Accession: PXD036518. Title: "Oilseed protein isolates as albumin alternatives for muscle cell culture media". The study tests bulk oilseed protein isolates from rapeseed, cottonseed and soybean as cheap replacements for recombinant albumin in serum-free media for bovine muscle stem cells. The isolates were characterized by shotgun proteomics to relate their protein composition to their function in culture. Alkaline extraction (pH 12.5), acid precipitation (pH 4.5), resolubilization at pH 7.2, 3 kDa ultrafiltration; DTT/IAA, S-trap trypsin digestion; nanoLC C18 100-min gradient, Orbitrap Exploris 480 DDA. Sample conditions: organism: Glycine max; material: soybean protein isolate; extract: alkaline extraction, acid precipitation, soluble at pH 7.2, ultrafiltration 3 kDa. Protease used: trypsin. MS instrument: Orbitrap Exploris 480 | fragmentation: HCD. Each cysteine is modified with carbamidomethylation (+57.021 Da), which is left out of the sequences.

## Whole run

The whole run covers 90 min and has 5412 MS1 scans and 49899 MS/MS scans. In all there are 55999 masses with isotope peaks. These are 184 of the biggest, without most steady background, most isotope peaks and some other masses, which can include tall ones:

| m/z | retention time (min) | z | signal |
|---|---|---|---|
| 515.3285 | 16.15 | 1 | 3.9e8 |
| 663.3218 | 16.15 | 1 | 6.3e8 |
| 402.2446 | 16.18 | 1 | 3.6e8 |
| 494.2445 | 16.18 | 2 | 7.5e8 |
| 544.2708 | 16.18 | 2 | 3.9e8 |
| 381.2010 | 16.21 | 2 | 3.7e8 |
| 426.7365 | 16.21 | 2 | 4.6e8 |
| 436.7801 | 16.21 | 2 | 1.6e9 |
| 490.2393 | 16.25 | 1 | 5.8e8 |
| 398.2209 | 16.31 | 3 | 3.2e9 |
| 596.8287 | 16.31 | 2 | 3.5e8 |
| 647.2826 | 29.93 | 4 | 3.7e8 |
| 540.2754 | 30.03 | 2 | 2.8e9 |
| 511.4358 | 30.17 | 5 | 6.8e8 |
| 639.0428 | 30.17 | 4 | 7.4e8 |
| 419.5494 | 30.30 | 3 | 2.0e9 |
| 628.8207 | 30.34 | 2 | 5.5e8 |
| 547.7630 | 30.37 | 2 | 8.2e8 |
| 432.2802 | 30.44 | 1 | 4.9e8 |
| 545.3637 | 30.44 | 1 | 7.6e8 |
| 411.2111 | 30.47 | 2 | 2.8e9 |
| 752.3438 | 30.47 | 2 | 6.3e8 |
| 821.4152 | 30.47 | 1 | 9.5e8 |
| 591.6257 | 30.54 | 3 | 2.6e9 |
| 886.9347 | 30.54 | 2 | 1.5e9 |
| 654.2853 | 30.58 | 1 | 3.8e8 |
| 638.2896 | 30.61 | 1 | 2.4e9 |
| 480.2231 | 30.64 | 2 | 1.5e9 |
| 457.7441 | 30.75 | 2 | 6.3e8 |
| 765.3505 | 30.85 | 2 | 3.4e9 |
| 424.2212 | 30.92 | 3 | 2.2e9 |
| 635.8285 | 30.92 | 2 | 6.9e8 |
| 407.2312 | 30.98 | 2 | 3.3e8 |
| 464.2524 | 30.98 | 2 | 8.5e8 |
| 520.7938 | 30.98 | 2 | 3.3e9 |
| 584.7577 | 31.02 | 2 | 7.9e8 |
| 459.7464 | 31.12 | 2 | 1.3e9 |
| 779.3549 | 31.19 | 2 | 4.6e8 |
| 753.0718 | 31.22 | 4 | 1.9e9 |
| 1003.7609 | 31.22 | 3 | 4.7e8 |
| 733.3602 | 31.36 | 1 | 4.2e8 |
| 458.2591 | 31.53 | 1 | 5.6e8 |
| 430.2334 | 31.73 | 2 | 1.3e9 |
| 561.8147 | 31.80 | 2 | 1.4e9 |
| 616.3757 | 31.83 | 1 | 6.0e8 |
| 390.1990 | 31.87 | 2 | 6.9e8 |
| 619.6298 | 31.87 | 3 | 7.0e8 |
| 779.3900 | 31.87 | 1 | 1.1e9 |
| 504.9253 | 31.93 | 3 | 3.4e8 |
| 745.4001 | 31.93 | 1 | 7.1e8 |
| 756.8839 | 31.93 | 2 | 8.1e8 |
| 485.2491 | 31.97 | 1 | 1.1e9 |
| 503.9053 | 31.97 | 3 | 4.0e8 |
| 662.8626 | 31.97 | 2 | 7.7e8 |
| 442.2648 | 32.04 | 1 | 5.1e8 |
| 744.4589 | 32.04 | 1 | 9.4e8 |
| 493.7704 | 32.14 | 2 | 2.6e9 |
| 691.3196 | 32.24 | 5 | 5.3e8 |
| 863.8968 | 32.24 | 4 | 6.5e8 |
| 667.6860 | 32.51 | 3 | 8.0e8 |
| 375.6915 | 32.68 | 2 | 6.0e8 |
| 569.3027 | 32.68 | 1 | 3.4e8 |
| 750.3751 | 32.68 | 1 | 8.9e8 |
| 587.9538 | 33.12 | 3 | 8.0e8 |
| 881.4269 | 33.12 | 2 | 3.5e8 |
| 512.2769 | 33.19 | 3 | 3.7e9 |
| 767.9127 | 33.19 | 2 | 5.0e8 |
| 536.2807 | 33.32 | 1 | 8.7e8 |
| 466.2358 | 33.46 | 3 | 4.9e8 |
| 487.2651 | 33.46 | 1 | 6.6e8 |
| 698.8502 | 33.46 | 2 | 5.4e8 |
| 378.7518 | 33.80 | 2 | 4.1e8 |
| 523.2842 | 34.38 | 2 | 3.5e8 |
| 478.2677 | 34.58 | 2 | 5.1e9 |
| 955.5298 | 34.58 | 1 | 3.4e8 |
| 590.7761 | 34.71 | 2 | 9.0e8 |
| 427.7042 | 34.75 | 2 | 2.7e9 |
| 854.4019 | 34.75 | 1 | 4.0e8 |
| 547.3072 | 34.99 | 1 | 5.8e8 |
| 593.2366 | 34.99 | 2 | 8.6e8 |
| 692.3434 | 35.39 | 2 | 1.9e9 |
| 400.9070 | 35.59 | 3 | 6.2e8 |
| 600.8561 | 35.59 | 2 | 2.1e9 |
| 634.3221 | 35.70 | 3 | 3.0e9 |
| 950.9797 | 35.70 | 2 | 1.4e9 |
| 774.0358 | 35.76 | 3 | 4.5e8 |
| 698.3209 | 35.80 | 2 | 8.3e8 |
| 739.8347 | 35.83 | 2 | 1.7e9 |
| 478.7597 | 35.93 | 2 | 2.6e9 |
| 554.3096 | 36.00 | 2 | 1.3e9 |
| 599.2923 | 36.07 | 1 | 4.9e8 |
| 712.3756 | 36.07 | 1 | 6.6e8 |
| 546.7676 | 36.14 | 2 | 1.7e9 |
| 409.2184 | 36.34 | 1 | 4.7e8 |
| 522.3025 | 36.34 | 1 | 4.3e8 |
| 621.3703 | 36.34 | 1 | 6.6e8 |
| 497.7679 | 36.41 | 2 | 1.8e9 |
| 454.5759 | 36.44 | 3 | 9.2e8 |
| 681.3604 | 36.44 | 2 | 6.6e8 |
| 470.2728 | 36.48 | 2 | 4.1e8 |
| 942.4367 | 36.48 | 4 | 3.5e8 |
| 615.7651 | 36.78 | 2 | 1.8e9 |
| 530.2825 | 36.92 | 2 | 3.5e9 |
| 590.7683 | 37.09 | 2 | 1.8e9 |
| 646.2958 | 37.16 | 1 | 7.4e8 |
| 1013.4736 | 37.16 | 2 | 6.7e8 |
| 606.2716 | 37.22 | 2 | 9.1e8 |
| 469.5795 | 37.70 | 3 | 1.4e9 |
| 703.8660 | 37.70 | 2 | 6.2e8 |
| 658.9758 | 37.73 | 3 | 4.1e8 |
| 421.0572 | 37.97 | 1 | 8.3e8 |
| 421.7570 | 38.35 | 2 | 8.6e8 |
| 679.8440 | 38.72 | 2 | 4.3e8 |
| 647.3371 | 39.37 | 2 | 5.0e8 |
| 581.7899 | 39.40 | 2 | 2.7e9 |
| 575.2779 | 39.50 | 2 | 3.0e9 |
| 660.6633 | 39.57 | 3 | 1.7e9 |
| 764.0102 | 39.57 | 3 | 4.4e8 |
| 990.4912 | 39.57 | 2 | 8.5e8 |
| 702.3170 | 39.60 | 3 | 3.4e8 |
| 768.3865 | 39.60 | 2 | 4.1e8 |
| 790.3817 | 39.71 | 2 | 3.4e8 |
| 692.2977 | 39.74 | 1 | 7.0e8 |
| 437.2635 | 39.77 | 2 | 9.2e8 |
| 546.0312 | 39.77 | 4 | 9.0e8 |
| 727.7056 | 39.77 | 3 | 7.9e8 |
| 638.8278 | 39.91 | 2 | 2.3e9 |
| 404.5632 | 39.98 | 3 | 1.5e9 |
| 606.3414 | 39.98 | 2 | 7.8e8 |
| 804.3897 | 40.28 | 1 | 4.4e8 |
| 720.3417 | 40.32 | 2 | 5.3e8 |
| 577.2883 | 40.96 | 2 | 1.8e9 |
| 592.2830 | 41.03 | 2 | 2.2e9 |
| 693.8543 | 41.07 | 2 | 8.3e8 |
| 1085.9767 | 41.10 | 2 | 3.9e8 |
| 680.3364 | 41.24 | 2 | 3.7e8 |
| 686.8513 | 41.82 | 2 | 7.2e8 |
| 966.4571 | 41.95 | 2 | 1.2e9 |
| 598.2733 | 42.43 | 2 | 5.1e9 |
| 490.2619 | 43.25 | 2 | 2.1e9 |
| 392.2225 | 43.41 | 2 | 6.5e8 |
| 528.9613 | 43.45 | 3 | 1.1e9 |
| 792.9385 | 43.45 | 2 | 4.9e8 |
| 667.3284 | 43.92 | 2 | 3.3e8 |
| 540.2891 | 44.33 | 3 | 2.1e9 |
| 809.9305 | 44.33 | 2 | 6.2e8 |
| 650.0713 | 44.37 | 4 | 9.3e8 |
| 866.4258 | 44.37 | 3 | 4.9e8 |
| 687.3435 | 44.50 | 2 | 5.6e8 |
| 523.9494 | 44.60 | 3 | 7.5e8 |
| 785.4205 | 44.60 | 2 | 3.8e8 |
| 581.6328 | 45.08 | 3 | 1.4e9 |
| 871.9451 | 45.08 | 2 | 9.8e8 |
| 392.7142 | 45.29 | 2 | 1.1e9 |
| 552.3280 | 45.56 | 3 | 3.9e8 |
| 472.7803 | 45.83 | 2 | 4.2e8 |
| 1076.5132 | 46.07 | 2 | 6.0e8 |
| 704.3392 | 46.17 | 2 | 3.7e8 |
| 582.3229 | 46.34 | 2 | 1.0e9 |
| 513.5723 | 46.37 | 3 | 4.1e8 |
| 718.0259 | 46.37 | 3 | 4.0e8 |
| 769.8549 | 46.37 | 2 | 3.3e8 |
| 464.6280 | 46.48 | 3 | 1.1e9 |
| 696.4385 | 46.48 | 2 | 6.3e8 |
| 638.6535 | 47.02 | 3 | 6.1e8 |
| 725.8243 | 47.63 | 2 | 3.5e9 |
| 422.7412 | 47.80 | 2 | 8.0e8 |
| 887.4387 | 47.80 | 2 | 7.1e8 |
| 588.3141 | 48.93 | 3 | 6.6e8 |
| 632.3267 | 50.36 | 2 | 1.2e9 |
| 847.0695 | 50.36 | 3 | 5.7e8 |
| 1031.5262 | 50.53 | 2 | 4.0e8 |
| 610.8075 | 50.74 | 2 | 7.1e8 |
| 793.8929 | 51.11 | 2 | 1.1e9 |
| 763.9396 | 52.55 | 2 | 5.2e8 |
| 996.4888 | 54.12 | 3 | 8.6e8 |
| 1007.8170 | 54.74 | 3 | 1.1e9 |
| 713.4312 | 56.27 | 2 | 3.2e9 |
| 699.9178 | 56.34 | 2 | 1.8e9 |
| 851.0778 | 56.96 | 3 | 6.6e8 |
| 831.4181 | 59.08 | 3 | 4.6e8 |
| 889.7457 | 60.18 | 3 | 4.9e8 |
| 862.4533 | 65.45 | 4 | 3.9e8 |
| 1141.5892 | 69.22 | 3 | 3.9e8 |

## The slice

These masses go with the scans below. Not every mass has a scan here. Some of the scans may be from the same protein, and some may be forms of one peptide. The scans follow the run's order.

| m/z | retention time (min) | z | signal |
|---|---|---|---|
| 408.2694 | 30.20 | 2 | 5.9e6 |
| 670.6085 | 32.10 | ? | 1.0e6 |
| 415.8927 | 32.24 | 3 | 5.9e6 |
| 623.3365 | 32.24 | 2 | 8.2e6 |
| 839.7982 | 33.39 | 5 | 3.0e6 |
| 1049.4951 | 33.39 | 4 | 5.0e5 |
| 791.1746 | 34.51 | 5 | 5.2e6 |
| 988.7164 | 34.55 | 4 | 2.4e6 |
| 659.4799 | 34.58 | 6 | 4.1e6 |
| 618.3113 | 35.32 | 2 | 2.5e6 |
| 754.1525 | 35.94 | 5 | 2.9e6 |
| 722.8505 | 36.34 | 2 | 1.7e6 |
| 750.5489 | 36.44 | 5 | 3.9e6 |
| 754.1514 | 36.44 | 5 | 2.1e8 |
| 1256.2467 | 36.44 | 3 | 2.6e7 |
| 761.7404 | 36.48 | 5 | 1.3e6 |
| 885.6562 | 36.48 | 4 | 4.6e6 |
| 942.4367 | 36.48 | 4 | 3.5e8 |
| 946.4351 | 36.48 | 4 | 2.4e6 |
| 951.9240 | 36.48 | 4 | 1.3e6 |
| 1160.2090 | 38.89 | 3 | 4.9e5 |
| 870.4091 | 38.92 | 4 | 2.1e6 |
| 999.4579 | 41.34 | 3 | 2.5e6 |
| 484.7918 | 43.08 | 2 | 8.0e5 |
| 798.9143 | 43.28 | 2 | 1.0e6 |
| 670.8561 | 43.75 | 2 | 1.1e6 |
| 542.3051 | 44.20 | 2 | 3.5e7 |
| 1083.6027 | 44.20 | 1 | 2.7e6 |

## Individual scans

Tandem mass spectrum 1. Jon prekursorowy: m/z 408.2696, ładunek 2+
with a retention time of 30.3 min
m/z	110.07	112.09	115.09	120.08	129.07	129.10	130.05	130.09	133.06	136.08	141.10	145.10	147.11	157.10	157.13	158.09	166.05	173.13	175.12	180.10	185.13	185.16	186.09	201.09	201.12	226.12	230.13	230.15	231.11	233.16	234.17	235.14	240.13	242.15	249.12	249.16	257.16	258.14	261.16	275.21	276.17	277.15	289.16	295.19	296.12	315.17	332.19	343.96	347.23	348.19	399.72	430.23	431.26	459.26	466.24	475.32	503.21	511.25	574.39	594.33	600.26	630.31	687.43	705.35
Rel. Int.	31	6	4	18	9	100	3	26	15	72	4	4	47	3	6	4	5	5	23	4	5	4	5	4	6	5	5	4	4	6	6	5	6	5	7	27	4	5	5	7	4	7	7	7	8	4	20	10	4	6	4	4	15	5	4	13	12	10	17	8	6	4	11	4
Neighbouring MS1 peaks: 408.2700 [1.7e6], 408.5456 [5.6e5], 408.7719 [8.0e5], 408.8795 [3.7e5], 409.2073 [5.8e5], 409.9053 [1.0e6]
Sequences that fit: unknown

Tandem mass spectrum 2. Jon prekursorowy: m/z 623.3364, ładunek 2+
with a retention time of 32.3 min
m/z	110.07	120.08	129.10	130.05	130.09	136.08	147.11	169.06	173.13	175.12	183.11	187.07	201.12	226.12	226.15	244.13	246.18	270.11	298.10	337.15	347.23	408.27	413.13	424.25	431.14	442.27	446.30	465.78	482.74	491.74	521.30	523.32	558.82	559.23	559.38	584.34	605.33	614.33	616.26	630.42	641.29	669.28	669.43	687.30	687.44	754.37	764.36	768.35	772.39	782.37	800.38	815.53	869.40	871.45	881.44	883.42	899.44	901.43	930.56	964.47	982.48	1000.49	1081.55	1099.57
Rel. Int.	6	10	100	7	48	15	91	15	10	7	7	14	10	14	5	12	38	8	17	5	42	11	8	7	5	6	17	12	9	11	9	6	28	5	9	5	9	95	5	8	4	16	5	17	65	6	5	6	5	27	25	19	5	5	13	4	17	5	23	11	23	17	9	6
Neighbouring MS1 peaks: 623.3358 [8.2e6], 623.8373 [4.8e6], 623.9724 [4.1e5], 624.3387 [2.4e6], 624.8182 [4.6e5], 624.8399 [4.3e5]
Sequences that fit:
1. EGEDKGAIVTVK (prob. 99%)
Peak assignments:
- y1-H2O, 129.10
- y1-NH3, 130.09
- y1, 147.11
- b2-H2O, 169.06
- int VT-CO, 173.13
- int VT-H2O, 183.11
- b2, 187.07
- int VT, 201.12
- int DK, 244.13
- y2, 246.18
- b3-H2O, 298.10
- y3, 347.23
- y8++, 408.27
- b4-H2O, 413.13
- b4, 431.14
- y4, 446.30
- y9++, 465.78
- b10-H2O++, 491.74
- y10-H2O++, 521.30
- y11++, 558.82
- b5, 559.23
- y5, 559.38
- p-H2O++, 614.33
- b6, 616.26
- y6, 630.42
- b7-H2O, 669.28
- y7-H2O, 669.43
- b7, 687.30
- y7, 687.44
- a8, 772.39
- b8-H2O, 782.37
- b8, 800.38
- y8, 815.53
- a9, 871.45
- b9-H2O, 881.44
- b9, 899.44
- y9, 930.56
- b10-H2O, 982.48
- b10, 1000.49
- b11-H2O, 1081.55
- b11, 1099.57

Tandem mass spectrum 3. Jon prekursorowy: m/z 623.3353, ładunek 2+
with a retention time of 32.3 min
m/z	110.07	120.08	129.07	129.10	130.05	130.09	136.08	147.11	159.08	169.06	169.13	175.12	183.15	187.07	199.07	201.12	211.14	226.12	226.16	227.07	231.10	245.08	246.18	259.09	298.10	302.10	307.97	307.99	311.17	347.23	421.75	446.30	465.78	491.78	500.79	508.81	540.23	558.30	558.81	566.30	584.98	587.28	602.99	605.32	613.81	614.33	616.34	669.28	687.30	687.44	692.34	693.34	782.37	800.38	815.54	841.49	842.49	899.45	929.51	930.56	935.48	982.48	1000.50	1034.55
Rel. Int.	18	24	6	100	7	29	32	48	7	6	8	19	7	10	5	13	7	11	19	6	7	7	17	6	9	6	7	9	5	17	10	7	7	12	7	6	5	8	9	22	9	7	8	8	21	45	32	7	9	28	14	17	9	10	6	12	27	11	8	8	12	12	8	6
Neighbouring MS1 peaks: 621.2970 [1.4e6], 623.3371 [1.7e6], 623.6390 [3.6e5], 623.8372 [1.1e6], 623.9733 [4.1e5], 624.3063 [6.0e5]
The same precursor as scan 2 and at about the same time. Recurring here: scan 2's y2, y3, y4, y7, y8, y9, y9++ and y11++.
Sequences that fit:
1. EGEDKGAIVTVK (prob. 99%)
Peak assignments:
- y1-H2O, 129.10
- y1-NH3, 130.09
- y1, 147.11
- a2, 159.08
- b2-H2O, 169.06
- b2, 187.07
- y2, 246.18
- b3-H2O, 298.10
- int GED, 302.10
- y3, 347.23
- y4, 446.30
- y9++, 465.78
- y11++, 558.81
- p-H2O++, 614.33
- b7-H2O, 669.28
- b7, 687.30
- y7, 687.44
- b8-H2O, 782.37
- b8, 800.38
- y8, 815.54
- b9, 899.45
- y9, 930.56
- b10-H2O, 982.48
- b10, 1000.50

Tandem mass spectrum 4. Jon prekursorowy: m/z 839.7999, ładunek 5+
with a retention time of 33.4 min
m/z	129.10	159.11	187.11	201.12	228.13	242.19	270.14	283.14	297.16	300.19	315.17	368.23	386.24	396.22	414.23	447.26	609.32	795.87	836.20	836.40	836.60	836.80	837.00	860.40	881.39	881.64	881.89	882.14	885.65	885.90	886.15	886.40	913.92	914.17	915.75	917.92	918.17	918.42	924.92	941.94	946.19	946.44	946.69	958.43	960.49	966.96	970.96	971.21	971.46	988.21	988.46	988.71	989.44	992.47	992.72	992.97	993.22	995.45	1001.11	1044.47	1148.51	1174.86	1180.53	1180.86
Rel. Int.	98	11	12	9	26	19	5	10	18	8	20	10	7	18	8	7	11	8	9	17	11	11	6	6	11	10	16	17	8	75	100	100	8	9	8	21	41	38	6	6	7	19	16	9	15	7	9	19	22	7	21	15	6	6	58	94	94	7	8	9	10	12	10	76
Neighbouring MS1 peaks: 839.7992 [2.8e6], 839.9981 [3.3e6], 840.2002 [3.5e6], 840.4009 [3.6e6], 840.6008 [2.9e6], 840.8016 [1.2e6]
Sequences that fit:
1. GGLSVIKPPTDEQQQRPQEEEEEEEDEKPQCKGKDK (prob. 90%)
Peak assignments:
- y1-H2O, 129.10
- y3-NH3++, 187.11
- b3, 228.13
- b4-H2O, 297.16
- int LSV, 300.19
- b4, 315.17
- a5, 386.24
- b5-H2O, 396.22
- b5, 414.23
- y4, 447.26
- y10++, 609.32
- y13++, 795.87
- p-H2O^5, 836.20
- p-NH3^5, 836.40
- p-NH3^5 M+1, 836.60
- p-NH3^5 M+2, 836.80
- p-NH3^5 M+3, 837.00
- y14++, 860.40
- y22+++, 915.75
- y15++, 924.92
- y23+++, 958.43
- y8, 960.49
- y16++, 989.44
- y24+++, 1001.11
- y28+++, 1148.51
- y29+++, 1180.86

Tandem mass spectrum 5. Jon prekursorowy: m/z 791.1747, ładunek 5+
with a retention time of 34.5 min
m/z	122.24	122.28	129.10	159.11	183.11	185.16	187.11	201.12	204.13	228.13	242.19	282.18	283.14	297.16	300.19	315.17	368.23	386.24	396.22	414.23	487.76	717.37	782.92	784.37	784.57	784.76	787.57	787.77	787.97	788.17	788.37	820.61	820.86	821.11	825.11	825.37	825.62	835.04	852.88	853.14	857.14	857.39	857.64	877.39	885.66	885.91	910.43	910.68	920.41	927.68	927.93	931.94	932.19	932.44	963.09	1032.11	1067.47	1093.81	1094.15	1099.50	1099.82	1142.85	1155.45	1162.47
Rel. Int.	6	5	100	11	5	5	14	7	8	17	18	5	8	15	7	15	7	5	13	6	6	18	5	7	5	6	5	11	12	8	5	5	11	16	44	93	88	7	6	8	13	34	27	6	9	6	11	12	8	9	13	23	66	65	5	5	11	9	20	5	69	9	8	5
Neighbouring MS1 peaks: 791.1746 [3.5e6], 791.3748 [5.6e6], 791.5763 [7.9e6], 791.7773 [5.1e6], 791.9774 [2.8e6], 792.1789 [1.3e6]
Against scan 4, the neutral mass is about 243.13 Da lighter. The peaks in common include that scan's b3, b4 and b5. Shifted by that mass, divided by the ion's charge: that scan's y4 to 204.13 (y2 here), y8 to 717.37 (y6 here), y10++ to 487.76 (y8++ here), y23+++ to 877.39 (y21+++ here), y28+++ to 1067.47 (y26+++ here).
Sequences that fit:
1. GGLSVIKPPTDEQQQRPQEEEEEEEDEKPQCKGK (prob. 90%)
Peak assignments:
- y1-H2O, 129.10
- y2-NH3, 187.11
- y2, 204.13
- b3, 228.13
- int LSV-H2O, 282.18
- b4-H2O, 297.16
- int LSV, 300.19
- b4, 315.17
- a5, 386.24
- b5-H2O, 396.22
- b5, 414.23
- y8++, 487.76
- y6, 717.37
- p-H2O^5, 787.57
- p-NH3^5, 787.77
- p-NH3^5 M+1, 787.97
- p-NH3^5 M+2, 788.17
- p-NH3^5 M+3, 788.37
- y21+++, 877.39
- y23+++, 963.09
- y26+++, 1067.47
- y27+++, 1099.82

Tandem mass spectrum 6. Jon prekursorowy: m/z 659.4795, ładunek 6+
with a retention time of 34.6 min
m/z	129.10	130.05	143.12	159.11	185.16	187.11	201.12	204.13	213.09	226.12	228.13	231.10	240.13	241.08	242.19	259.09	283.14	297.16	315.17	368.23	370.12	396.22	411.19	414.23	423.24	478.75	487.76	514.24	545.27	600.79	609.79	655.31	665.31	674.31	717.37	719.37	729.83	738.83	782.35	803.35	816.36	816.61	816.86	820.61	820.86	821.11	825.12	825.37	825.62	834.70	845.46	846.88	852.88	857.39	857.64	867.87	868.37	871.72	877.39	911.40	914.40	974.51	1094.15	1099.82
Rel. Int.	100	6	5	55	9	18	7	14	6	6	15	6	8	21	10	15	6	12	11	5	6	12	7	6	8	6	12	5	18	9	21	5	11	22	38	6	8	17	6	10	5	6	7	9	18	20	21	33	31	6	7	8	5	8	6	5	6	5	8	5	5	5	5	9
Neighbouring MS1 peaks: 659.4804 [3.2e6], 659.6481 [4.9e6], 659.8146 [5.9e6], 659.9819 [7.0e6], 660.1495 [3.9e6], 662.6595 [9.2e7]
The same neutral mass as scan 5, in a different charge state and at about the same time. Recurring here: that scan's b3, b4, b5, y2, y6, y8++, y21+++ and y27+++.
Sequences that fit:
1. GGLSVIKPPTDEQQQRPQEEEEEEEDEKPQCKGK (prob. 90%)
Peak assignments:
- y1-H2O, 129.10
- y2-NH3, 187.11
- y2, 204.13
- b3, 228.13
- b4-H2O, 297.16
- b4, 315.17
- b5-H2O, 396.22
- int PPTD, 411.19
- b5, 414.23
- y7++, 423.24
- y8-H2O++, 478.75
- y8++, 487.76
- int KPQC, 514.24
- y9++, 545.27
- y10-H2O++, 600.79
- y10++, 609.79
- y11-H2O++, 665.31
- y11++, 674.31
- y6, 717.37
- y12-H2O++, 729.83
- y12++, 738.83
- y13++, 803.35
- y20+++, 834.70
- y7, 845.46
- y21+++, 877.39
- y8, 974.51
- y27+++, 1099.82

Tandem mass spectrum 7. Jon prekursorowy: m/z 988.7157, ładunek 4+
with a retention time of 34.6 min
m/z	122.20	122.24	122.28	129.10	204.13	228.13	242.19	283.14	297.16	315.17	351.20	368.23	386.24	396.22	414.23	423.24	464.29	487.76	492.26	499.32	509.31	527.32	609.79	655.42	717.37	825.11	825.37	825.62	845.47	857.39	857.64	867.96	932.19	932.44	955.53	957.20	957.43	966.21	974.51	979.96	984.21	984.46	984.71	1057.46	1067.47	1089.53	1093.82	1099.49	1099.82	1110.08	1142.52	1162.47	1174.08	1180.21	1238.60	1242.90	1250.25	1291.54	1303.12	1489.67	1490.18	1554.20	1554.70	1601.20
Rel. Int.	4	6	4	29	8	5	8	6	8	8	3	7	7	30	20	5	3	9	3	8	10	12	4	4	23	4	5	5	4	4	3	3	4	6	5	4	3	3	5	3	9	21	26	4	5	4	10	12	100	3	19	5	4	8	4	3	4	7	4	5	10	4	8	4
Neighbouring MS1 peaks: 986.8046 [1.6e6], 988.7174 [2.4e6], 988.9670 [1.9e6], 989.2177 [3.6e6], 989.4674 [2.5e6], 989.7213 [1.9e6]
The same neutral mass as scan 6, in a different charge state and at about the same time. The peaks in common include scan 6's y2, y6, y7, y7++, y8, y8++, y10++ and y27+++.
Sequences that fit:
1. GGLSVIKPPTDEQQQRPQEEEEEEEDEKPQCKGK (prob. 99%)
Peak assignments:
- y1-H2O, 129.10
- y2, 204.13
- b3, 228.13
- int IK, 242.19
- b4-H2O, 297.16
- b4, 315.17
- a5, 386.24
- b5-H2O, 396.22
- b5, 414.23
- y7++, 423.24
- y8++, 487.76
- y4, 492.26
- a6, 499.32
- b6-H2O, 509.31
- b6, 527.32
- y10++, 609.79
- b7, 655.42
- y6, 717.37
- y7, 845.47
- b16++, 867.96
- y8, 974.51
- p-H2O++++, 984.21
- p-NH3++++, 984.46
- p-NH3++++ M+1, 984.71
- y26+++, 1067.47
- y9, 1089.53
- y27+++, 1099.82
- y28+++, 1142.52
- b21++, 1174.08
- y29+++, 1180.21
- b22++, 1238.60
- b32+++, 1250.25
- b23++, 1303.12
- b26++, 1489.67
- b26++ M+1, 1490.18
- b27++, 1554.20
- b27++ M+1, 1554.70

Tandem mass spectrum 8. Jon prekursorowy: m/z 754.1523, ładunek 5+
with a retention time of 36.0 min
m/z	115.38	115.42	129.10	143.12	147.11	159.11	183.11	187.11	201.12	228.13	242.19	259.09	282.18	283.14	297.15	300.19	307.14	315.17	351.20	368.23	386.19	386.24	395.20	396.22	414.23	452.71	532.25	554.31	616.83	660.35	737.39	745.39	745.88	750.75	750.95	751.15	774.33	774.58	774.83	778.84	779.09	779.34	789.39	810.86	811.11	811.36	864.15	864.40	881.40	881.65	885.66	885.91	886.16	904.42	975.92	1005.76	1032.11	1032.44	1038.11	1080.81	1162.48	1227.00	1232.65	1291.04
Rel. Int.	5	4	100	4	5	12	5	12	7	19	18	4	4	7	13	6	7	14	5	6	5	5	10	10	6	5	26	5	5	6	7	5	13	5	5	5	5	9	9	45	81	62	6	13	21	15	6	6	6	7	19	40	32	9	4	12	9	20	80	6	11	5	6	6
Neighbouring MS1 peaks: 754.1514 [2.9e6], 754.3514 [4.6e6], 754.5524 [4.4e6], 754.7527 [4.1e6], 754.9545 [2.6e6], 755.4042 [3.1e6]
Relative to scan 6, the neutral mass is about 185.11 Da lighter. Recurring here: scan 6's b3, b4 and b5. Moved by the same mass, divided by the ion's charge: scan 6's y6 to 532.25 (y4 here), y7 to 660.35 (y5 here), y8 to 789.39 (y6 here), y8++ to 395.20 (y6++ here), y9++ to 452.71 (y7++ here).
Sequences that fit:
1. GGLSVIKPPTDEQQQRPQEEEEEEEDEKPQCK (prob. 90%)
Peak assignments:
- y1-H2O, 129.10
- y1, 147.11
- b3, 228.13
- int LSV-H2O, 282.18
- b4-H2O, 297.15
- int LSV, 300.19
- y2, 307.14
- b4, 315.17
- y6-H2O++, 386.19
- a5, 386.24
- y6++, 395.20
- b5-H2O, 396.22
- b5, 414.23
- y7++, 452.71
- y4, 532.25
- y5, 660.35
- p-NH3^5, 750.75
- p-NH3^5 M+1, 750.95
- p-NH3^5 M+2, 751.15
- y6, 789.39
- y7, 904.42
- y24+++, 1005.76
- y25+++, 1038.11
- y26+++, 1080.81

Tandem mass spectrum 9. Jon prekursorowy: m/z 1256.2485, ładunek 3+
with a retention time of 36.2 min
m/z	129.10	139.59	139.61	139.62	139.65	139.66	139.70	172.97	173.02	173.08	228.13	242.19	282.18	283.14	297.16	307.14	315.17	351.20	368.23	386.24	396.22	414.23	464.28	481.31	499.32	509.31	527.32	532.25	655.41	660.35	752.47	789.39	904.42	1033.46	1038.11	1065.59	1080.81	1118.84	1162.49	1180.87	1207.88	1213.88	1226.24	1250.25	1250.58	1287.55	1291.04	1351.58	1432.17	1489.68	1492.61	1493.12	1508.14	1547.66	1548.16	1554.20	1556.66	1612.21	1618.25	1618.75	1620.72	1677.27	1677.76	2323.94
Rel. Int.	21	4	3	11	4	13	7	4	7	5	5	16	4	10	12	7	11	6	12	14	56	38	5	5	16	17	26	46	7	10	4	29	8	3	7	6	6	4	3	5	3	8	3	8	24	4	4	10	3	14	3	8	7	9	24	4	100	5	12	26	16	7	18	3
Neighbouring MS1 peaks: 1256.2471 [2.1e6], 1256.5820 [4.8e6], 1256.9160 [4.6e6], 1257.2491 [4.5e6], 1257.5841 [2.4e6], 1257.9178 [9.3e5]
The same neutral mass as scan 8, in a different charge state and at about the same time. Recurring here: that scan's b3, b4, b5, y2, y4, y5, y6 and y7.
Sequences that fit:
1. GGLSVIKPPTDEQQQRPQEEEEEEEDEKPQCK (prob. 90%)
Peak assignments:
- y1-H2O, 129.10
- b3, 228.13
- int IK, 242.19
- b4-H2O, 297.16
- y2, 307.14
- b4, 315.17
- a5, 386.24
- b5-H2O, 396.22
- b5, 414.23
- a6, 499.32
- b6-H2O, 509.31
- b6, 527.32
- y4, 532.25
- b7, 655.41
- y5, 660.35
- b8, 752.47
- y6, 789.39
- y7, 904.42
- y8, 1033.46
- b11, 1065.59
- p-H2O+++, 1250.25
- p-NH3+++, 1250.58
- y21++, 1351.58
- b25++, 1432.17
- b26++, 1489.68
- y24++, 1508.14
- y25-H2O++, 1547.66
- y25-NH3++, 1548.16
- b27++, 1554.20
- y25++, 1556.66
- y26-NH3++, 1612.21
- b28++, 1618.25
- b28++ M+1, 1618.75
- y26++, 1620.72

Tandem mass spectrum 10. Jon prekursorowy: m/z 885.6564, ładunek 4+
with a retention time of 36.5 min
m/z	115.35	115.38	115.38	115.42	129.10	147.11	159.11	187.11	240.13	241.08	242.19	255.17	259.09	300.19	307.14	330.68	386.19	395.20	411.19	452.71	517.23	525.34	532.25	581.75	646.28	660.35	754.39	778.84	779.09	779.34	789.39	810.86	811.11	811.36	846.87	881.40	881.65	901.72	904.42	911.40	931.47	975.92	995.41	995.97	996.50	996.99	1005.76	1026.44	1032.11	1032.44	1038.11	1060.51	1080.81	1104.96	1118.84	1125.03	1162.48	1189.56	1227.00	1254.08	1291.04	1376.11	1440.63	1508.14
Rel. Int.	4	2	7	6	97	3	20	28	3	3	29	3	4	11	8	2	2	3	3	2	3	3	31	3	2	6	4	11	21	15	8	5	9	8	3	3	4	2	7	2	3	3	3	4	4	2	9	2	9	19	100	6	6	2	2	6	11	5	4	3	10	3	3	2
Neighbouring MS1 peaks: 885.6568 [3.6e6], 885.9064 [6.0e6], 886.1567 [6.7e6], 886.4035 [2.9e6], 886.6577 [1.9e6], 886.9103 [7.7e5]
Against scan 9, this peptide measures about 227.13 Da lighter. Recurring here: that scan's y2, y4, y5, y6, y7 and y24++. Shifted by that mass, divided by the ion's charge: scan 9's b5 to 187.11 (b2 here), b6 to 300.19 (b3 here), b8 to 525.34 (b5 here), b26++ to 1376.11 (b23++ here), b27++ to 1440.63 (b24++ here).
Sequences that fit:
1. SVIKPPTDEQQQRPQEEEEEEEDEKPQCK (prob. 99%)
Peak assignments:
- y1-H2O, 129.10
- y1, 147.11
- a2, 159.11
- b2, 187.11
- int EE-H2O, 241.08
- int IK, 242.19
- int EE, 259.09
- b3, 300.19
- y2, 307.14
- y5++, 330.68
- y6-H2O++, 386.19
- y6++, 395.20
- int PPTD, 411.19
- y7++, 452.71
- y8++, 517.23
- b5, 525.34
- y4, 532.25
- y9++, 581.75
- y10++, 646.28
- y5, 660.35
- b13++, 754.39
- y6, 789.39
- y26++++, 810.86
- y26++++ M+1, 811.11
- y26++++ M+2, 811.36
- p-NH3++++, 881.40
- p-NH3++++ M+1, 881.65
- y7, 904.42
- b16++, 931.47
- y24+++, 1005.76
- y25+++, 1038.11
- b18++, 1060.51
- y26+++, 1080.81
- b19++, 1125.03
- b20++, 1189.56
- b21++, 1254.08
- b23++, 1376.11
- b24++, 1440.63
- y24++, 1508.14

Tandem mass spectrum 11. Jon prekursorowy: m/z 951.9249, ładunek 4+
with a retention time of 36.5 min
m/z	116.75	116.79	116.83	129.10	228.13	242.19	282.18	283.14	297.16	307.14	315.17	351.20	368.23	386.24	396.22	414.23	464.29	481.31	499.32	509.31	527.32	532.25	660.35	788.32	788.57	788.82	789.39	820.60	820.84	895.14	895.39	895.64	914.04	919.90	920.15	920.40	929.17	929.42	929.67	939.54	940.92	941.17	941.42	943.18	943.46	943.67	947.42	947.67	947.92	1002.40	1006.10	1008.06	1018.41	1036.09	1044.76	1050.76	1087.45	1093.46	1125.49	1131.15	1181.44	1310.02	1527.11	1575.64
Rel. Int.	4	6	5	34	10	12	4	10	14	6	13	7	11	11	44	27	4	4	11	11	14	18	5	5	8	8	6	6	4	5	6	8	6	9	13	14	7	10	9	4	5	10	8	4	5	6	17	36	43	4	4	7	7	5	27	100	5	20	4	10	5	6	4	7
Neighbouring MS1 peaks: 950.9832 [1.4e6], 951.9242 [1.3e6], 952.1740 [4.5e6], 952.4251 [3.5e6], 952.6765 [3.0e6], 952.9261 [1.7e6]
Sequences that fit:
1. GGLSVIKPPTDEQQQRPQEEEEEEEDEKPQCK with a calcium ion in place of two protons (+37.947 Da); the site is not settled (prob. 40%)
Peak assignments:
- y1-H2O, 129.10
- b3, 228.13
- int IK, 242.19
- b4-H2O, 297.16
- y2, 307.14
- b4, 315.17
- a5, 386.24
- b5-H2O, 396.22
- b5, 414.23
- a6, 499.32
- b6-H2O, 509.31
- b6, 527.32
- y4, 532.25
- y5, 660.35
- y6, 789.39
- y29++++, 895.14
- y29++++ M+1, 895.39
- y29++++ M+2, 895.64
- y21+++, 914.04
- p-H2O++++, 947.42
- p-NH3++++, 947.67
- p-NH3++++ M+1, 947.92
- b26+++, 1006.10
- y24+++, 1018.41
- y25+++, 1050.76
- y26+++, 1093.46
- y27+++, 1131.15
- y24++, 1527.11
- y25++, 1575.64

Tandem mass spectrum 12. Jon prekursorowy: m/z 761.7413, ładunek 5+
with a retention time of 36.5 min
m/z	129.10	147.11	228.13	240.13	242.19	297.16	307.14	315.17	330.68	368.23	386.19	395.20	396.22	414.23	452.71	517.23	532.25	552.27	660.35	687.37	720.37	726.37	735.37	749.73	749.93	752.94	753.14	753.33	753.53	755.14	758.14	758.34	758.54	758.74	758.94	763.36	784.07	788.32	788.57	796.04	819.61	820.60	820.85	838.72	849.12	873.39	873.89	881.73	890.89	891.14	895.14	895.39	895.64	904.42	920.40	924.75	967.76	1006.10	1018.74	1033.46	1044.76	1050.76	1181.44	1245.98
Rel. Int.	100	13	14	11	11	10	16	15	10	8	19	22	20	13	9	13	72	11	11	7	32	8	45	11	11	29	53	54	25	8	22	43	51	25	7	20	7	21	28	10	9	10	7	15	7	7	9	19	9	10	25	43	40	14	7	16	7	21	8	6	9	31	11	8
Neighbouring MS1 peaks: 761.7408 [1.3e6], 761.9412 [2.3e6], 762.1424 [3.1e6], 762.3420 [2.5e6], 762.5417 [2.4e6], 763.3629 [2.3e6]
Sequences that fit:
1. GGLSVIKPPTDEQQQRPQEEEEEEEDEKPQCK and a calcium ion in place of two protons (+37.947 Da), position not fixed by the fragments (prob. 40%)
Peak assignments:
- y1-H2O, 129.10
- y1, 147.11
- b3, 228.13
- b4-H2O, 297.16
- y2, 307.14
- b4, 315.17
- y5++, 330.68
- y6-H2O++, 386.19
- y6++, 395.20
- b5-H2O, 396.22
- b5, 414.23
- y7++, 452.71
- y8++, 517.23
- y4, 532.25
- b11++, 552.27
- y5, 660.35
- p-H2O^5, 758.14
- p-NH3^5, 758.34
- p-NH3^5 M+1, 758.54
- p-NH3^5 M+2, 758.74
- p-NH3^5 M+3, 758.94
- b22+++, 838.72
- b23+++, 881.73
- y7, 904.42
- b24+++, 924.75
- b25+++, 967.76
- b26+++, 1006.10
- y8, 1033.46
- y25+++, 1050.76

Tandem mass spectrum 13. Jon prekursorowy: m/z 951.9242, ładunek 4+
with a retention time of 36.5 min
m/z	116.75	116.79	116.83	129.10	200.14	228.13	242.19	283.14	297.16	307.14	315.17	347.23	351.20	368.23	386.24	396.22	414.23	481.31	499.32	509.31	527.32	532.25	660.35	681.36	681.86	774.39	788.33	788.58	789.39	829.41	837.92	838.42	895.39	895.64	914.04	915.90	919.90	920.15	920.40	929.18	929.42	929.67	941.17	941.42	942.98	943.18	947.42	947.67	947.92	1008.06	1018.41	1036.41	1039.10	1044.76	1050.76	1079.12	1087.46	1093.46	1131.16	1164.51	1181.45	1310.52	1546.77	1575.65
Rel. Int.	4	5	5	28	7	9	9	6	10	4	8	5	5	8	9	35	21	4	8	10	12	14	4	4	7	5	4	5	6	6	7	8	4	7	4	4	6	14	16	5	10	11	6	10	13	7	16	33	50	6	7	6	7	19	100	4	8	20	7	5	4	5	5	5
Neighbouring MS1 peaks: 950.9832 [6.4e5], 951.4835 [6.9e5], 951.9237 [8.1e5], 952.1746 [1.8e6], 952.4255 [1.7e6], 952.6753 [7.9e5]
Sequences that fit:
1. GGLSVIKPPTDEQQQRPQEEEEEEEDEKPQCK, carrying a calcium ion in place of two protons (+37.947 Da) at an undetermined site (prob. 40%)
Peak assignments:
- y1-H2O, 129.10
- a3, 200.14
- b3, 228.13
- int IK, 242.19
- b4-H2O, 297.16
- y2, 307.14
- b4, 315.17
- a5, 386.24
- b5-H2O, 396.22
- b5, 414.23
- a6, 499.32
- b6-H2O, 509.31
- b6, 527.32
- y4, 532.25
- y5, 660.35
- y6, 789.39
- y21+++, 914.04
- p-H2O++++, 947.42
- p-NH3++++, 947.67
- p-NH3++++ M+1, 947.92
- y24+++, 1018.41
- y25+++, 1050.76
- y26+++, 1093.46
- y27+++, 1131.16
- y25++, 1575.65

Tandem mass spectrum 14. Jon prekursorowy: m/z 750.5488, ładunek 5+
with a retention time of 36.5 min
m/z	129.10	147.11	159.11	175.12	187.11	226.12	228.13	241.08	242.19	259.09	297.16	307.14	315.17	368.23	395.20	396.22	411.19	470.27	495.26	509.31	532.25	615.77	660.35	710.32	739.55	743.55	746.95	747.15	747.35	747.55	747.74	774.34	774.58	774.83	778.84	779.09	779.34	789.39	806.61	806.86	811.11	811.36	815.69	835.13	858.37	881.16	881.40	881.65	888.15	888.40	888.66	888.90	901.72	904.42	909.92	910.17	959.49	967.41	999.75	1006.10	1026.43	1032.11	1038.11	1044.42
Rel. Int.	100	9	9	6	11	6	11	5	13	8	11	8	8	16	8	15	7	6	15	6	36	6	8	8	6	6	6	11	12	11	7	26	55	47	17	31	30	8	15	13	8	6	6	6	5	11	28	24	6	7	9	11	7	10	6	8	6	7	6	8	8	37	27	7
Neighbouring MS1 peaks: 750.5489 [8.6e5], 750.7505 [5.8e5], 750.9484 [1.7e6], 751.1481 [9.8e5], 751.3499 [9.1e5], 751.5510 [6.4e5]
Sequences that fit: no reliable match

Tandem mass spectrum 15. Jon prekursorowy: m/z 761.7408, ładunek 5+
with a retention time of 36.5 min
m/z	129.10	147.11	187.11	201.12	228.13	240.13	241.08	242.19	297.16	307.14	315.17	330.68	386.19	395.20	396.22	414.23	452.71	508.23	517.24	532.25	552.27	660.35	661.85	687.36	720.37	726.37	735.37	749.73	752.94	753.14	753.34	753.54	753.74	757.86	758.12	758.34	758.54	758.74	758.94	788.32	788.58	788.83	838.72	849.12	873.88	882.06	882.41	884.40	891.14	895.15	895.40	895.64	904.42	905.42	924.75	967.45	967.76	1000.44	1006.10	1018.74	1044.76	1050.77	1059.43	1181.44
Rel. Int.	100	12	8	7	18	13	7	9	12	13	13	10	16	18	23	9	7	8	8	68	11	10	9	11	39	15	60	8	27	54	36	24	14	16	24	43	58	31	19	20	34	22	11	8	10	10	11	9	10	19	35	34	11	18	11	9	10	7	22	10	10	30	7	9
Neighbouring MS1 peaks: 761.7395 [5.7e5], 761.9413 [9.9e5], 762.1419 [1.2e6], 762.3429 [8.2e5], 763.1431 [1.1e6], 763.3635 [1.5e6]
Sequences that fit:
1. GGLSVIKPPTDEQQQRPQEEEEEEEDEKPQCK with a calcium ion in place of two protons (+37.947 Da); the site is not settled (prob. 40%)
Peak assignments:
- y1-H2O, 129.10
- y1, 147.11
- b3, 228.13
- b4-H2O, 297.16
- y2, 307.14
- b4, 315.17
- y5++, 330.68
- y6-H2O++, 386.19
- y6++, 395.20
- b5-H2O, 396.22
- b5, 414.23
- y7++, 452.71
- y8-H2O++, 508.23
- y8++, 517.24
- y4, 532.25
- b11++, 552.27
- y5, 660.35
- p-NH3^5, 758.34
- p-NH3^5 M+1, 758.54
- p-NH3^5 M+2, 758.74
- p-NH3^5 M+3, 758.94
- b22+++, 838.72
- y7, 904.42
- b24+++, 924.75
- b25+++, 967.76
- b26+++, 1006.10
- y25+++, 1050.77

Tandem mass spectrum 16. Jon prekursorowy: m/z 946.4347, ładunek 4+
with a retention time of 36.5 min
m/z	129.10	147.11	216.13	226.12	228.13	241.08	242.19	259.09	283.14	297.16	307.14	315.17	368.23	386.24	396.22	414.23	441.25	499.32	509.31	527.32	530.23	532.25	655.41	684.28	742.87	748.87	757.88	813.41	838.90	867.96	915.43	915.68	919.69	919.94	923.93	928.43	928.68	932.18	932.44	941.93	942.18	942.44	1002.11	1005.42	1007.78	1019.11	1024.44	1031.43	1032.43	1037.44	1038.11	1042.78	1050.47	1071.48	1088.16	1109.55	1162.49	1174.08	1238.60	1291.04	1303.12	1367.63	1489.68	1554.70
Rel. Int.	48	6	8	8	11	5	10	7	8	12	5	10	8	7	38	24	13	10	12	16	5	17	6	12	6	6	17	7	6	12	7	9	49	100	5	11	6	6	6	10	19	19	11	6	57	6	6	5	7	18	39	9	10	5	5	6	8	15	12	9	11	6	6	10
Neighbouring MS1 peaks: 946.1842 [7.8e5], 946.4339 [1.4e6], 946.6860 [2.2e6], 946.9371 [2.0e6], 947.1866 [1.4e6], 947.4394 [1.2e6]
Sequences that fit: unidentified

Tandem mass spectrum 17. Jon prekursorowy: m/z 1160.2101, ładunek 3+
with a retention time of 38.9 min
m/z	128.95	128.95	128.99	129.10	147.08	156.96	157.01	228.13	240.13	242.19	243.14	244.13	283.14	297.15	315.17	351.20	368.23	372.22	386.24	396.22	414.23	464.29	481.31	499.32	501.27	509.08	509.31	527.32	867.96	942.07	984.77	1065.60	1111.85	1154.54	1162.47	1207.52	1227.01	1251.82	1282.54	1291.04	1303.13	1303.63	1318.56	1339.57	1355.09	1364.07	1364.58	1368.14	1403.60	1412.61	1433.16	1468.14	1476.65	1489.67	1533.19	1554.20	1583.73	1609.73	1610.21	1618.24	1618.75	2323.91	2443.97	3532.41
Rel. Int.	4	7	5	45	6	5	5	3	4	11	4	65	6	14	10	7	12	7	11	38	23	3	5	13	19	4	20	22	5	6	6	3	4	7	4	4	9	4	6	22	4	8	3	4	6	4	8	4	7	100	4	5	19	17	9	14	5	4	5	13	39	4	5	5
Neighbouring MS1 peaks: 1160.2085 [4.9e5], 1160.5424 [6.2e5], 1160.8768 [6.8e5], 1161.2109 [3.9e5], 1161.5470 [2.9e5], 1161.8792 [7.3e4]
Compared with scan 9, the neutral mass is about 288.12 Da lighter. The peaks in common include scan 9's b3, b4, b5, b6, b11, b26++, b27++ and b28++. Moved by the same mass, divided by the ion's charge: scan 9's y5 to 372.22 (y3 here), y6 to 501.27 (y4 here), y21++ to 1207.52 (y19++ here), y24++ to 1364.07 (y22++ here), y25++ to 1412.61 (y23++ here).
Sequences that fit:
1. GGLSVIKPPTDEQQQRPQEEEEEEEDEKPQ (prob. 90%)
Peak assignments:
- y1, 147.08
- b3, 228.13
- int IK, 242.19
- y2, 244.13
- b4-H2O, 297.15
- b4, 315.17
- y3, 372.22
- a5, 386.24
- b5-H2O, 396.22
- b5, 414.23
- a6, 499.32
- y4, 501.27
- b6-H2O, 509.31
- b6, 527.32
- b16++, 867.96
- b11, 1065.60
- p-NH3+++, 1154.54
- y19++, 1207.52
- b23++, 1303.13
- b23++ M+1, 1303.63
- y22++, 1364.07
- y22++ M+1, 1364.58
- y23-H2O++, 1403.60
- y23++, 1412.61
- y24-NH3++, 1468.14
- y24++, 1476.65
- b26++, 1489.67
- y25++, 1533.19
- b27++, 1554.20
- b28-NH3++, 1609.73
- b28++, 1618.24
- b28++ M+1, 1618.75

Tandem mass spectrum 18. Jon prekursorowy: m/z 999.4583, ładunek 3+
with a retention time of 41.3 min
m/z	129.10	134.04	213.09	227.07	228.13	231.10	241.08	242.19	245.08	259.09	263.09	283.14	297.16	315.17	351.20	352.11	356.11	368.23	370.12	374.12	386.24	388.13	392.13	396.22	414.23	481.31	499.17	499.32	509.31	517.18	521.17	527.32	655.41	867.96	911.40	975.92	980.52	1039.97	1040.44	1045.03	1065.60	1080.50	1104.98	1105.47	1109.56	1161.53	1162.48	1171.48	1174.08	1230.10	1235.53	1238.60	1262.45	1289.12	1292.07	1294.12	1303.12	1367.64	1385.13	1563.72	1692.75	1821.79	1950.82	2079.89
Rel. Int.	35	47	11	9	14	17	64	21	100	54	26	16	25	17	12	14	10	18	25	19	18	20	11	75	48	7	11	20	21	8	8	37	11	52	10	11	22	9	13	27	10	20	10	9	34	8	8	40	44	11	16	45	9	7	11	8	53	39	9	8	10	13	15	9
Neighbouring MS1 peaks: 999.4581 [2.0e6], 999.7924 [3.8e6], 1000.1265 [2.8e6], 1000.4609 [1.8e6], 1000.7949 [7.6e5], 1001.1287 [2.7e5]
Compared with scan 17, the neutral mass is about 482.26 Da lighter. Recurring here: that scan's b3, b4, b5, b6, b11, b16++ and b23++. Shifted by that mass, divided by the ion's charge: that scan's y23++ to 1171.48 (y19++ here), y24++ to 1235.53 (y20++ here), y25++ to 1292.07 (y21++ here).
Sequences that fit:
1. GGLSVIKPPTDEQQQRPQEEEEEEED (prob. 99%)
Peak assignments:
- y1, 134.04
- b3, 228.13
- int EE-CO, 231.10
- int EE-H2O, 241.08
- int IK, 242.19
- y2-H2O, 245.08
- int EE, 259.09
- y2, 263.09
- b4-H2O, 297.16
- b4, 315.17
- int EEE-H2O, 370.12
- y3-H2O, 374.12
- a5, 386.24
- int EEE, 388.13
- y3, 392.13
- b5-H2O, 396.22
- b5, 414.23
- a6, 499.32
- b6-H2O, 509.31
- int EEEE, 517.18
- y4, 521.17
- b6, 527.32
- b7, 655.41
- b16++, 867.96
- b18++, 980.52
- b19++, 1045.03
- b11, 1065.60
- b20++, 1109.56
- y19-H2O++, 1162.48
- y19++, 1171.48
- b21++, 1174.08
- b22-NH3++, 1230.10
- y20++, 1235.53
- b22++, 1238.60
- y10, 1262.45
- y21++, 1292.07
- b23-H2O++, 1294.12
- b23++, 1303.12
- b24++, 1367.64
- y23++, 1385.13

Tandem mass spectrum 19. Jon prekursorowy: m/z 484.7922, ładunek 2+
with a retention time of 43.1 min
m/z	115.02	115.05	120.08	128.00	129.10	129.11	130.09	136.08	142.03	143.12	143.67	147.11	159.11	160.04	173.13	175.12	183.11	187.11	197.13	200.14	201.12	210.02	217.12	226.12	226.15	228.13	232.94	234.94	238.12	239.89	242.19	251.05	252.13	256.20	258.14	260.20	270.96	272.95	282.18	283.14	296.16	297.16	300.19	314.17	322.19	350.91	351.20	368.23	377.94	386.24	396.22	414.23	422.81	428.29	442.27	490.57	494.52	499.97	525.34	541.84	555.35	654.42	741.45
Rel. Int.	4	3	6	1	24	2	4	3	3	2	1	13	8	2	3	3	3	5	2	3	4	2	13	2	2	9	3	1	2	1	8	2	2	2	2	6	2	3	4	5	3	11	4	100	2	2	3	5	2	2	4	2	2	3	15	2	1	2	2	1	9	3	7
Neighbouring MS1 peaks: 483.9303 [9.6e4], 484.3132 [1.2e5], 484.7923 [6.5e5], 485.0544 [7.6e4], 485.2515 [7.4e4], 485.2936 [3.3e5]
Sequences that fit:
1. GGLSVIKPPT (prob. 99%)
Peak assignments:
- b2, 115.05
- int SV-CO, 159.11
- int LS-CO, 173.13
- int LS-H2O, 183.11
- int SV, 187.11
- a3, 200.14
- int LS, 201.12
- y2, 217.12
- int KP, 226.15
- b3, 228.13
- int IK, 242.19
- int GLS, 258.14
- int LSV-H2O, 282.18
- y3-H2O, 296.16
- b4-H2O, 297.16
- int LSV, 300.19
- y3, 314.17
- a5, 386.24
- b5-H2O, 396.22
- b5, 414.23
- int SVIK, 428.29
- y4, 442.27
- y5, 555.35
- y6, 654.42
- y7, 741.45

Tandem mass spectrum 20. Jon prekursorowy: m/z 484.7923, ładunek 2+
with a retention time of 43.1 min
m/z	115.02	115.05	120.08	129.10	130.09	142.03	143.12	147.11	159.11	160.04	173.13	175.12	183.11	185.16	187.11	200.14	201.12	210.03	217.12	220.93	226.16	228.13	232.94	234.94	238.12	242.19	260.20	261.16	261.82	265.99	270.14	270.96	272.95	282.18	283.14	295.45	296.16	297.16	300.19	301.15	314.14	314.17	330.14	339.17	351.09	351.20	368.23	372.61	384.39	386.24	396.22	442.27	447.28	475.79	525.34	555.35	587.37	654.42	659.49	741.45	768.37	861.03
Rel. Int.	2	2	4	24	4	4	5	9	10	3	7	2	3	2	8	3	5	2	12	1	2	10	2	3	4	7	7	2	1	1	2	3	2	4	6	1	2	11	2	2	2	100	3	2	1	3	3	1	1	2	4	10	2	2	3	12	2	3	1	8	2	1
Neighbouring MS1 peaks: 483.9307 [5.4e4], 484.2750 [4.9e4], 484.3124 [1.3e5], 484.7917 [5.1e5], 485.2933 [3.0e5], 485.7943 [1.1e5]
Same precursor as scan 19 and at about the same time. The peaks in common include scan 19's b2, b3, y2, y3, y4, y5, y6 and y7.
Sequences that fit:
1. GGLSVIKPPT (prob. 99%)
Peak assignments:
- b2, 115.05
- int SV-CO, 159.11
- int LS-CO, 173.13
- int LS-H2O, 183.11
- int SV, 187.11
- a3, 200.14
- int LS, 201.12
- y2, 217.12
- int KP, 226.16
- b3, 228.13
- int IK, 242.19
- int LSV-H2O, 282.18
- y3-H2O, 296.16
- b4-H2O, 297.16
- int LSV, 300.19
- y3, 314.17
- b5-H2O, 396.22
- y4, 442.27
- y9-H2O++, 447.28
- p-H2O++, 475.79
- y5, 555.35
- y6, 654.42
- y7, 741.45

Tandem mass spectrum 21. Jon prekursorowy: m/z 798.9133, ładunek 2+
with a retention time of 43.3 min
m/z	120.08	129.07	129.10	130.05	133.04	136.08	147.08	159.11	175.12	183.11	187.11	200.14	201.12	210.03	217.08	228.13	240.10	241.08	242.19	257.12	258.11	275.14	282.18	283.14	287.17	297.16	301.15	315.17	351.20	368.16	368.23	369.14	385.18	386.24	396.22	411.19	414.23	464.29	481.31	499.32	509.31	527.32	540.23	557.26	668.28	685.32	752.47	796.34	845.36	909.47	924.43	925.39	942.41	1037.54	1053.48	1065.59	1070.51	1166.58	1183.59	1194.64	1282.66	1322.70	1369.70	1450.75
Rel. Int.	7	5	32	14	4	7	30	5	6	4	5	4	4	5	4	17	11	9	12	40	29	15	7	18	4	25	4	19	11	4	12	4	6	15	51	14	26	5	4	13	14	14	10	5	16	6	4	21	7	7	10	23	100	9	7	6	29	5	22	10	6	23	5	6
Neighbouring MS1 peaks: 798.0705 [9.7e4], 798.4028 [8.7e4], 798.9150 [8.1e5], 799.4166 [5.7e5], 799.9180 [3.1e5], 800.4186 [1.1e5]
Compared with scan 20, the neutral mass is about 628.24 Da heavier. The peaks in common include scan 20's b3. Shifted by that mass: scan 20's y2 to 845.36 (y7 here), y3 to 942.41 (y8 here), y4 to 1070.51 (y9 here), y5 to 1183.59 (y10 here), y6 to 1282.66 (y11 here).
Sequences that fit:
1. GGLSVIKPPTDEQQQ (prob. 99%)
Peak assignments:
- y1-H2O, 129.07
- y1-NH3, 130.05
- y1, 147.08
- int SV-CO, 159.11
- int LS-H2O, 183.11
- int SV, 187.11
- a3, 200.14
- int LS, 201.12
- int TD, 217.08
- b3, 228.13
- int IK, 242.19
- y2-H2O, 257.12
- y2-NH3, 258.11
- y2, 275.14
- a4, 287.17
- b4-H2O, 297.16
- b4, 315.17
- y3-H2O, 385.18
- a5, 386.24
- b5-H2O, 396.22
- int PPTD, 411.19
- b5, 414.23
- a6, 499.32
- b6-H2O, 509.31
- b6, 527.32
- int PPTDE, 540.23
- b8, 752.47
- y7, 845.36
- y8-NH3, 925.39
- y8, 942.41
- y9-NH3, 1053.48
- b11, 1065.59
- y9, 1070.51
- y10-NH3, 1166.58
- y10, 1183.59
- b12, 1194.64
- y11, 1282.66
- b13, 1322.70
- y12, 1369.70
- b14, 1450.75

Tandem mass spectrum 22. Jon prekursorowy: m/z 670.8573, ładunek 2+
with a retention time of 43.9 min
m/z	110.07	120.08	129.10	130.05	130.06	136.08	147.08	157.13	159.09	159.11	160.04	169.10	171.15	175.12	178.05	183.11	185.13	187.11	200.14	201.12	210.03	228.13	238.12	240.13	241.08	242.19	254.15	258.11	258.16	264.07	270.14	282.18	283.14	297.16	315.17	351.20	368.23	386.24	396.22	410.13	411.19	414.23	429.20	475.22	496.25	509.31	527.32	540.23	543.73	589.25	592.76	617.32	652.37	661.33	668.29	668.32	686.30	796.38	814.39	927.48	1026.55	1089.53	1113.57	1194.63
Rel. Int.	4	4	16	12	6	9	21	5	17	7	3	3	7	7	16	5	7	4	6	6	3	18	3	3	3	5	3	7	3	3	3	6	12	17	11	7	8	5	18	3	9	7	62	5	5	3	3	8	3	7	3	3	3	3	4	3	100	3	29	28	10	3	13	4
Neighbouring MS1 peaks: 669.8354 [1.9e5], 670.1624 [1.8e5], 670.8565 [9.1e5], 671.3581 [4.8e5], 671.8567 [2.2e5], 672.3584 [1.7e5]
Relative to scan 21, this peptide measures about 256.11 Da lighter. Recurring here: scan 21's b3, b4, b5, b6, b12 and y1. Shifted by that mass: that scan's y7 to 589.25 (y5 here), y8 to 686.30 (y6 here), y9 to 814.39 (y7 here), y10 to 927.48 (y8 here), y11 to 1026.55 (y9 here).
Sequences that fit:
1. GGLSVIKPPTDEQ (prob. 99%)
Peak assignments:
- y1-NH3, 130.05
- y1, 147.08
- int SV-CO, 159.11
- int SV-H2O, 169.10
- int LS-H2O, 183.11
- int SV, 187.11
- a3, 200.14
- int LS, 201.12
- b3, 228.13
- int IK, 242.19
- y2-H2O, 258.11
- b4-H2O, 297.16
- b4, 315.17
- a5, 386.24
- b5-H2O, 396.22
- int PPTD, 411.19
- b5, 414.23
- b6-H2O, 509.31
- b6, 527.32
- int PPTDE, 540.23
- y5, 589.25
- y6-H2O, 668.29
- y6, 686.30
- y7-H2O, 796.38
- y7, 814.39
- y8, 927.48
- y9, 1026.55
- y10, 1113.57
- b12, 1194.63

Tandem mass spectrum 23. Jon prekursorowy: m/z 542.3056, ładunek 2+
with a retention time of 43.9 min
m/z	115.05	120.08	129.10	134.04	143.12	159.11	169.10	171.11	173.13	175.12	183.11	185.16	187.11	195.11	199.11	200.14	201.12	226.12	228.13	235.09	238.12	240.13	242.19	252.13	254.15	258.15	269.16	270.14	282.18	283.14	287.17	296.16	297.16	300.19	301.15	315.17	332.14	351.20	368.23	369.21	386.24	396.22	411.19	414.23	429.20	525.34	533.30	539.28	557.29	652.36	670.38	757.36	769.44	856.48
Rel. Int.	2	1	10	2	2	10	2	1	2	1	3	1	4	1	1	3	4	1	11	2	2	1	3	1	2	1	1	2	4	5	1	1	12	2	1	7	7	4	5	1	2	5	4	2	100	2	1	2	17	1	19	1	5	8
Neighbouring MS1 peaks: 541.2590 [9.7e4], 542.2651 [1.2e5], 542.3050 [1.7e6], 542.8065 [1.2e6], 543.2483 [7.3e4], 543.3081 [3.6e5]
Relative to scan 20, this peptide measures about 115.03 Da heavier. Recurring here: that scan's b2 and b3. Shifted by that mass: that scan's y2 to 332.14 (y3 here), y3 to 429.20 (y4 here), y4 to 557.29 (y5 here), y5 to 670.38 (y6 here), y6 to 769.44 (y7 here).
Sequences that fit:
1. GGLSVIKPPTD (prob. 99%)
Peak assignments:
- b2, 115.05
- y1, 134.04
- int GL-CO, 143.12
- int SV-CO, 159.11
- int SV-H2O, 169.10
- int GL, 171.11
- int LS-CO, 173.13
- int LS-H2O, 183.11
- int SV, 187.11
- int PP, 195.11
- int PT, 199.11
- a3, 200.14
- int LS, 201.12
- b3, 228.13
- y2, 235.09
- int GLS-H2O, 240.13
- int IK, 242.19
- int GLS, 258.15
- y5-H2O++, 270.14
- int LSV-H2O, 282.18
- a4, 287.17
- int PPT, 296.16
- b4-H2O, 297.16
- int LSV, 300.19
- b4, 315.17
- y3, 332.14
- a5, 386.24
- b5-H2O, 396.22
- y4-H2O, 411.19
- b5, 414.23
- y4, 429.20
- p-H2O++, 533.30
- y5-H2O, 539.28
- y5, 557.29
- y6-H2O, 652.36
- y6, 670.38
- y7, 769.44
- y8, 856.48

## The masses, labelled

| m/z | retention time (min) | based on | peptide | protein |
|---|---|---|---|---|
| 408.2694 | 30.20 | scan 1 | no label | - |
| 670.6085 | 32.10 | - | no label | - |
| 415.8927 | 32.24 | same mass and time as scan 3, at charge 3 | EGEDKGAIVTVK | GY1 |
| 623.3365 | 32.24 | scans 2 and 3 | EGEDKGAIVTVK | GY1 |
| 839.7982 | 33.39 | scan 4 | GGLSVIKPPTDEQQQRPQEEEEEEEDEKPQCKGKDK | GY1 |
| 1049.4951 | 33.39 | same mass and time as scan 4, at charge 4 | GGLSVIKPPTDEQQQRPQEEEEEEEDEKPQCKGKDK | GY1 |
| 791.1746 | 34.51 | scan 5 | GGLSVIKPPTDEQQQRPQEEEEEEEDEKPQCKGK | GY1 |
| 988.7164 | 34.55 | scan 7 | GGLSVIKPPTDEQQQRPQEEEEEEEDEKPQCKGK | GY1 |
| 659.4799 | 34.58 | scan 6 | GGLSVIKPPTDEQQQRPQEEEEEEEDEKPQCKGK | GY1 |
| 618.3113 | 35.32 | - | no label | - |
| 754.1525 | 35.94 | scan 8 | GGLSVIKPPTDEQQQRPQEEEEEEEDEKPQCK | GY1 |
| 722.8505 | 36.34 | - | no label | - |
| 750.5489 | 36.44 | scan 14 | no label | - |
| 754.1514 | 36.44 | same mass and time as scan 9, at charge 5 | GGLSVIKPPTDEQQQRPQEEEEEEEDEKPQCK | GY1 |
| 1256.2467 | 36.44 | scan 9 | GGLSVIKPPTDEQQQRPQEEEEEEEDEKPQCK | GY1 |
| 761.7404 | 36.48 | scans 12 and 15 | GGLSVIKPPTDEQQQRPQEEEEEEEDEKPQCK, carrying a calcium ion in place of two protons (+37.947 Da) at an undetermined site (only a guess) | GY1, if the peptide is right |
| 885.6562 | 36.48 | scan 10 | SVIKPPTDEQQQRPQEEEEEEEDEKPQCK | GY1 |
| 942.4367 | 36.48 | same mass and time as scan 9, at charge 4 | GGLSVIKPPTDEQQQRPQEEEEEEEDEKPQCK | GY1 |
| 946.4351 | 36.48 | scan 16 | no label | - |
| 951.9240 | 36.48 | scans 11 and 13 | GGLSVIKPPTDEQQQRPQEEEEEEEDEKPQCK with a calcium ion in place of two protons (+37.947 Da) (unlocalised) (only a guess) | GY1, if the peptide is right |
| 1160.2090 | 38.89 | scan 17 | GGLSVIKPPTDEQQQRPQEEEEEEEDEKPQ | GY1 |
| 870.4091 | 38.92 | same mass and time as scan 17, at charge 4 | GGLSVIKPPTDEQQQRPQEEEEEEEDEKPQ | GY1 |
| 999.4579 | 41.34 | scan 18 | GGLSVIKPPTDEQQQRPQEEEEEEED | GY1 |
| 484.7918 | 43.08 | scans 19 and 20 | GGLSVIKPPT | GY1 |
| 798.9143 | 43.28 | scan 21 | GGLSVIKPPTDEQQQ | GY1 |
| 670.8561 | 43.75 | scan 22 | GGLSVIKPPTDEQ | GY1 |
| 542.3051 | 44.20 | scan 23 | GGLSVIKPPTD | GY1 |
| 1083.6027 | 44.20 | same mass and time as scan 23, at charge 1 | GGLSVIKPPTD | GY1 |

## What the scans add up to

- Scans 2, 3, 4, 5, 6, 7, 8, 9, 10, 17, 18, 19, 20, 21, 22 and 23: 11 peptides of Glycinin G1 (GY1, P04776). These scans cover residues 248-295 of its 495 residues. Scans 11, 12, 13 and 15 may belong here too.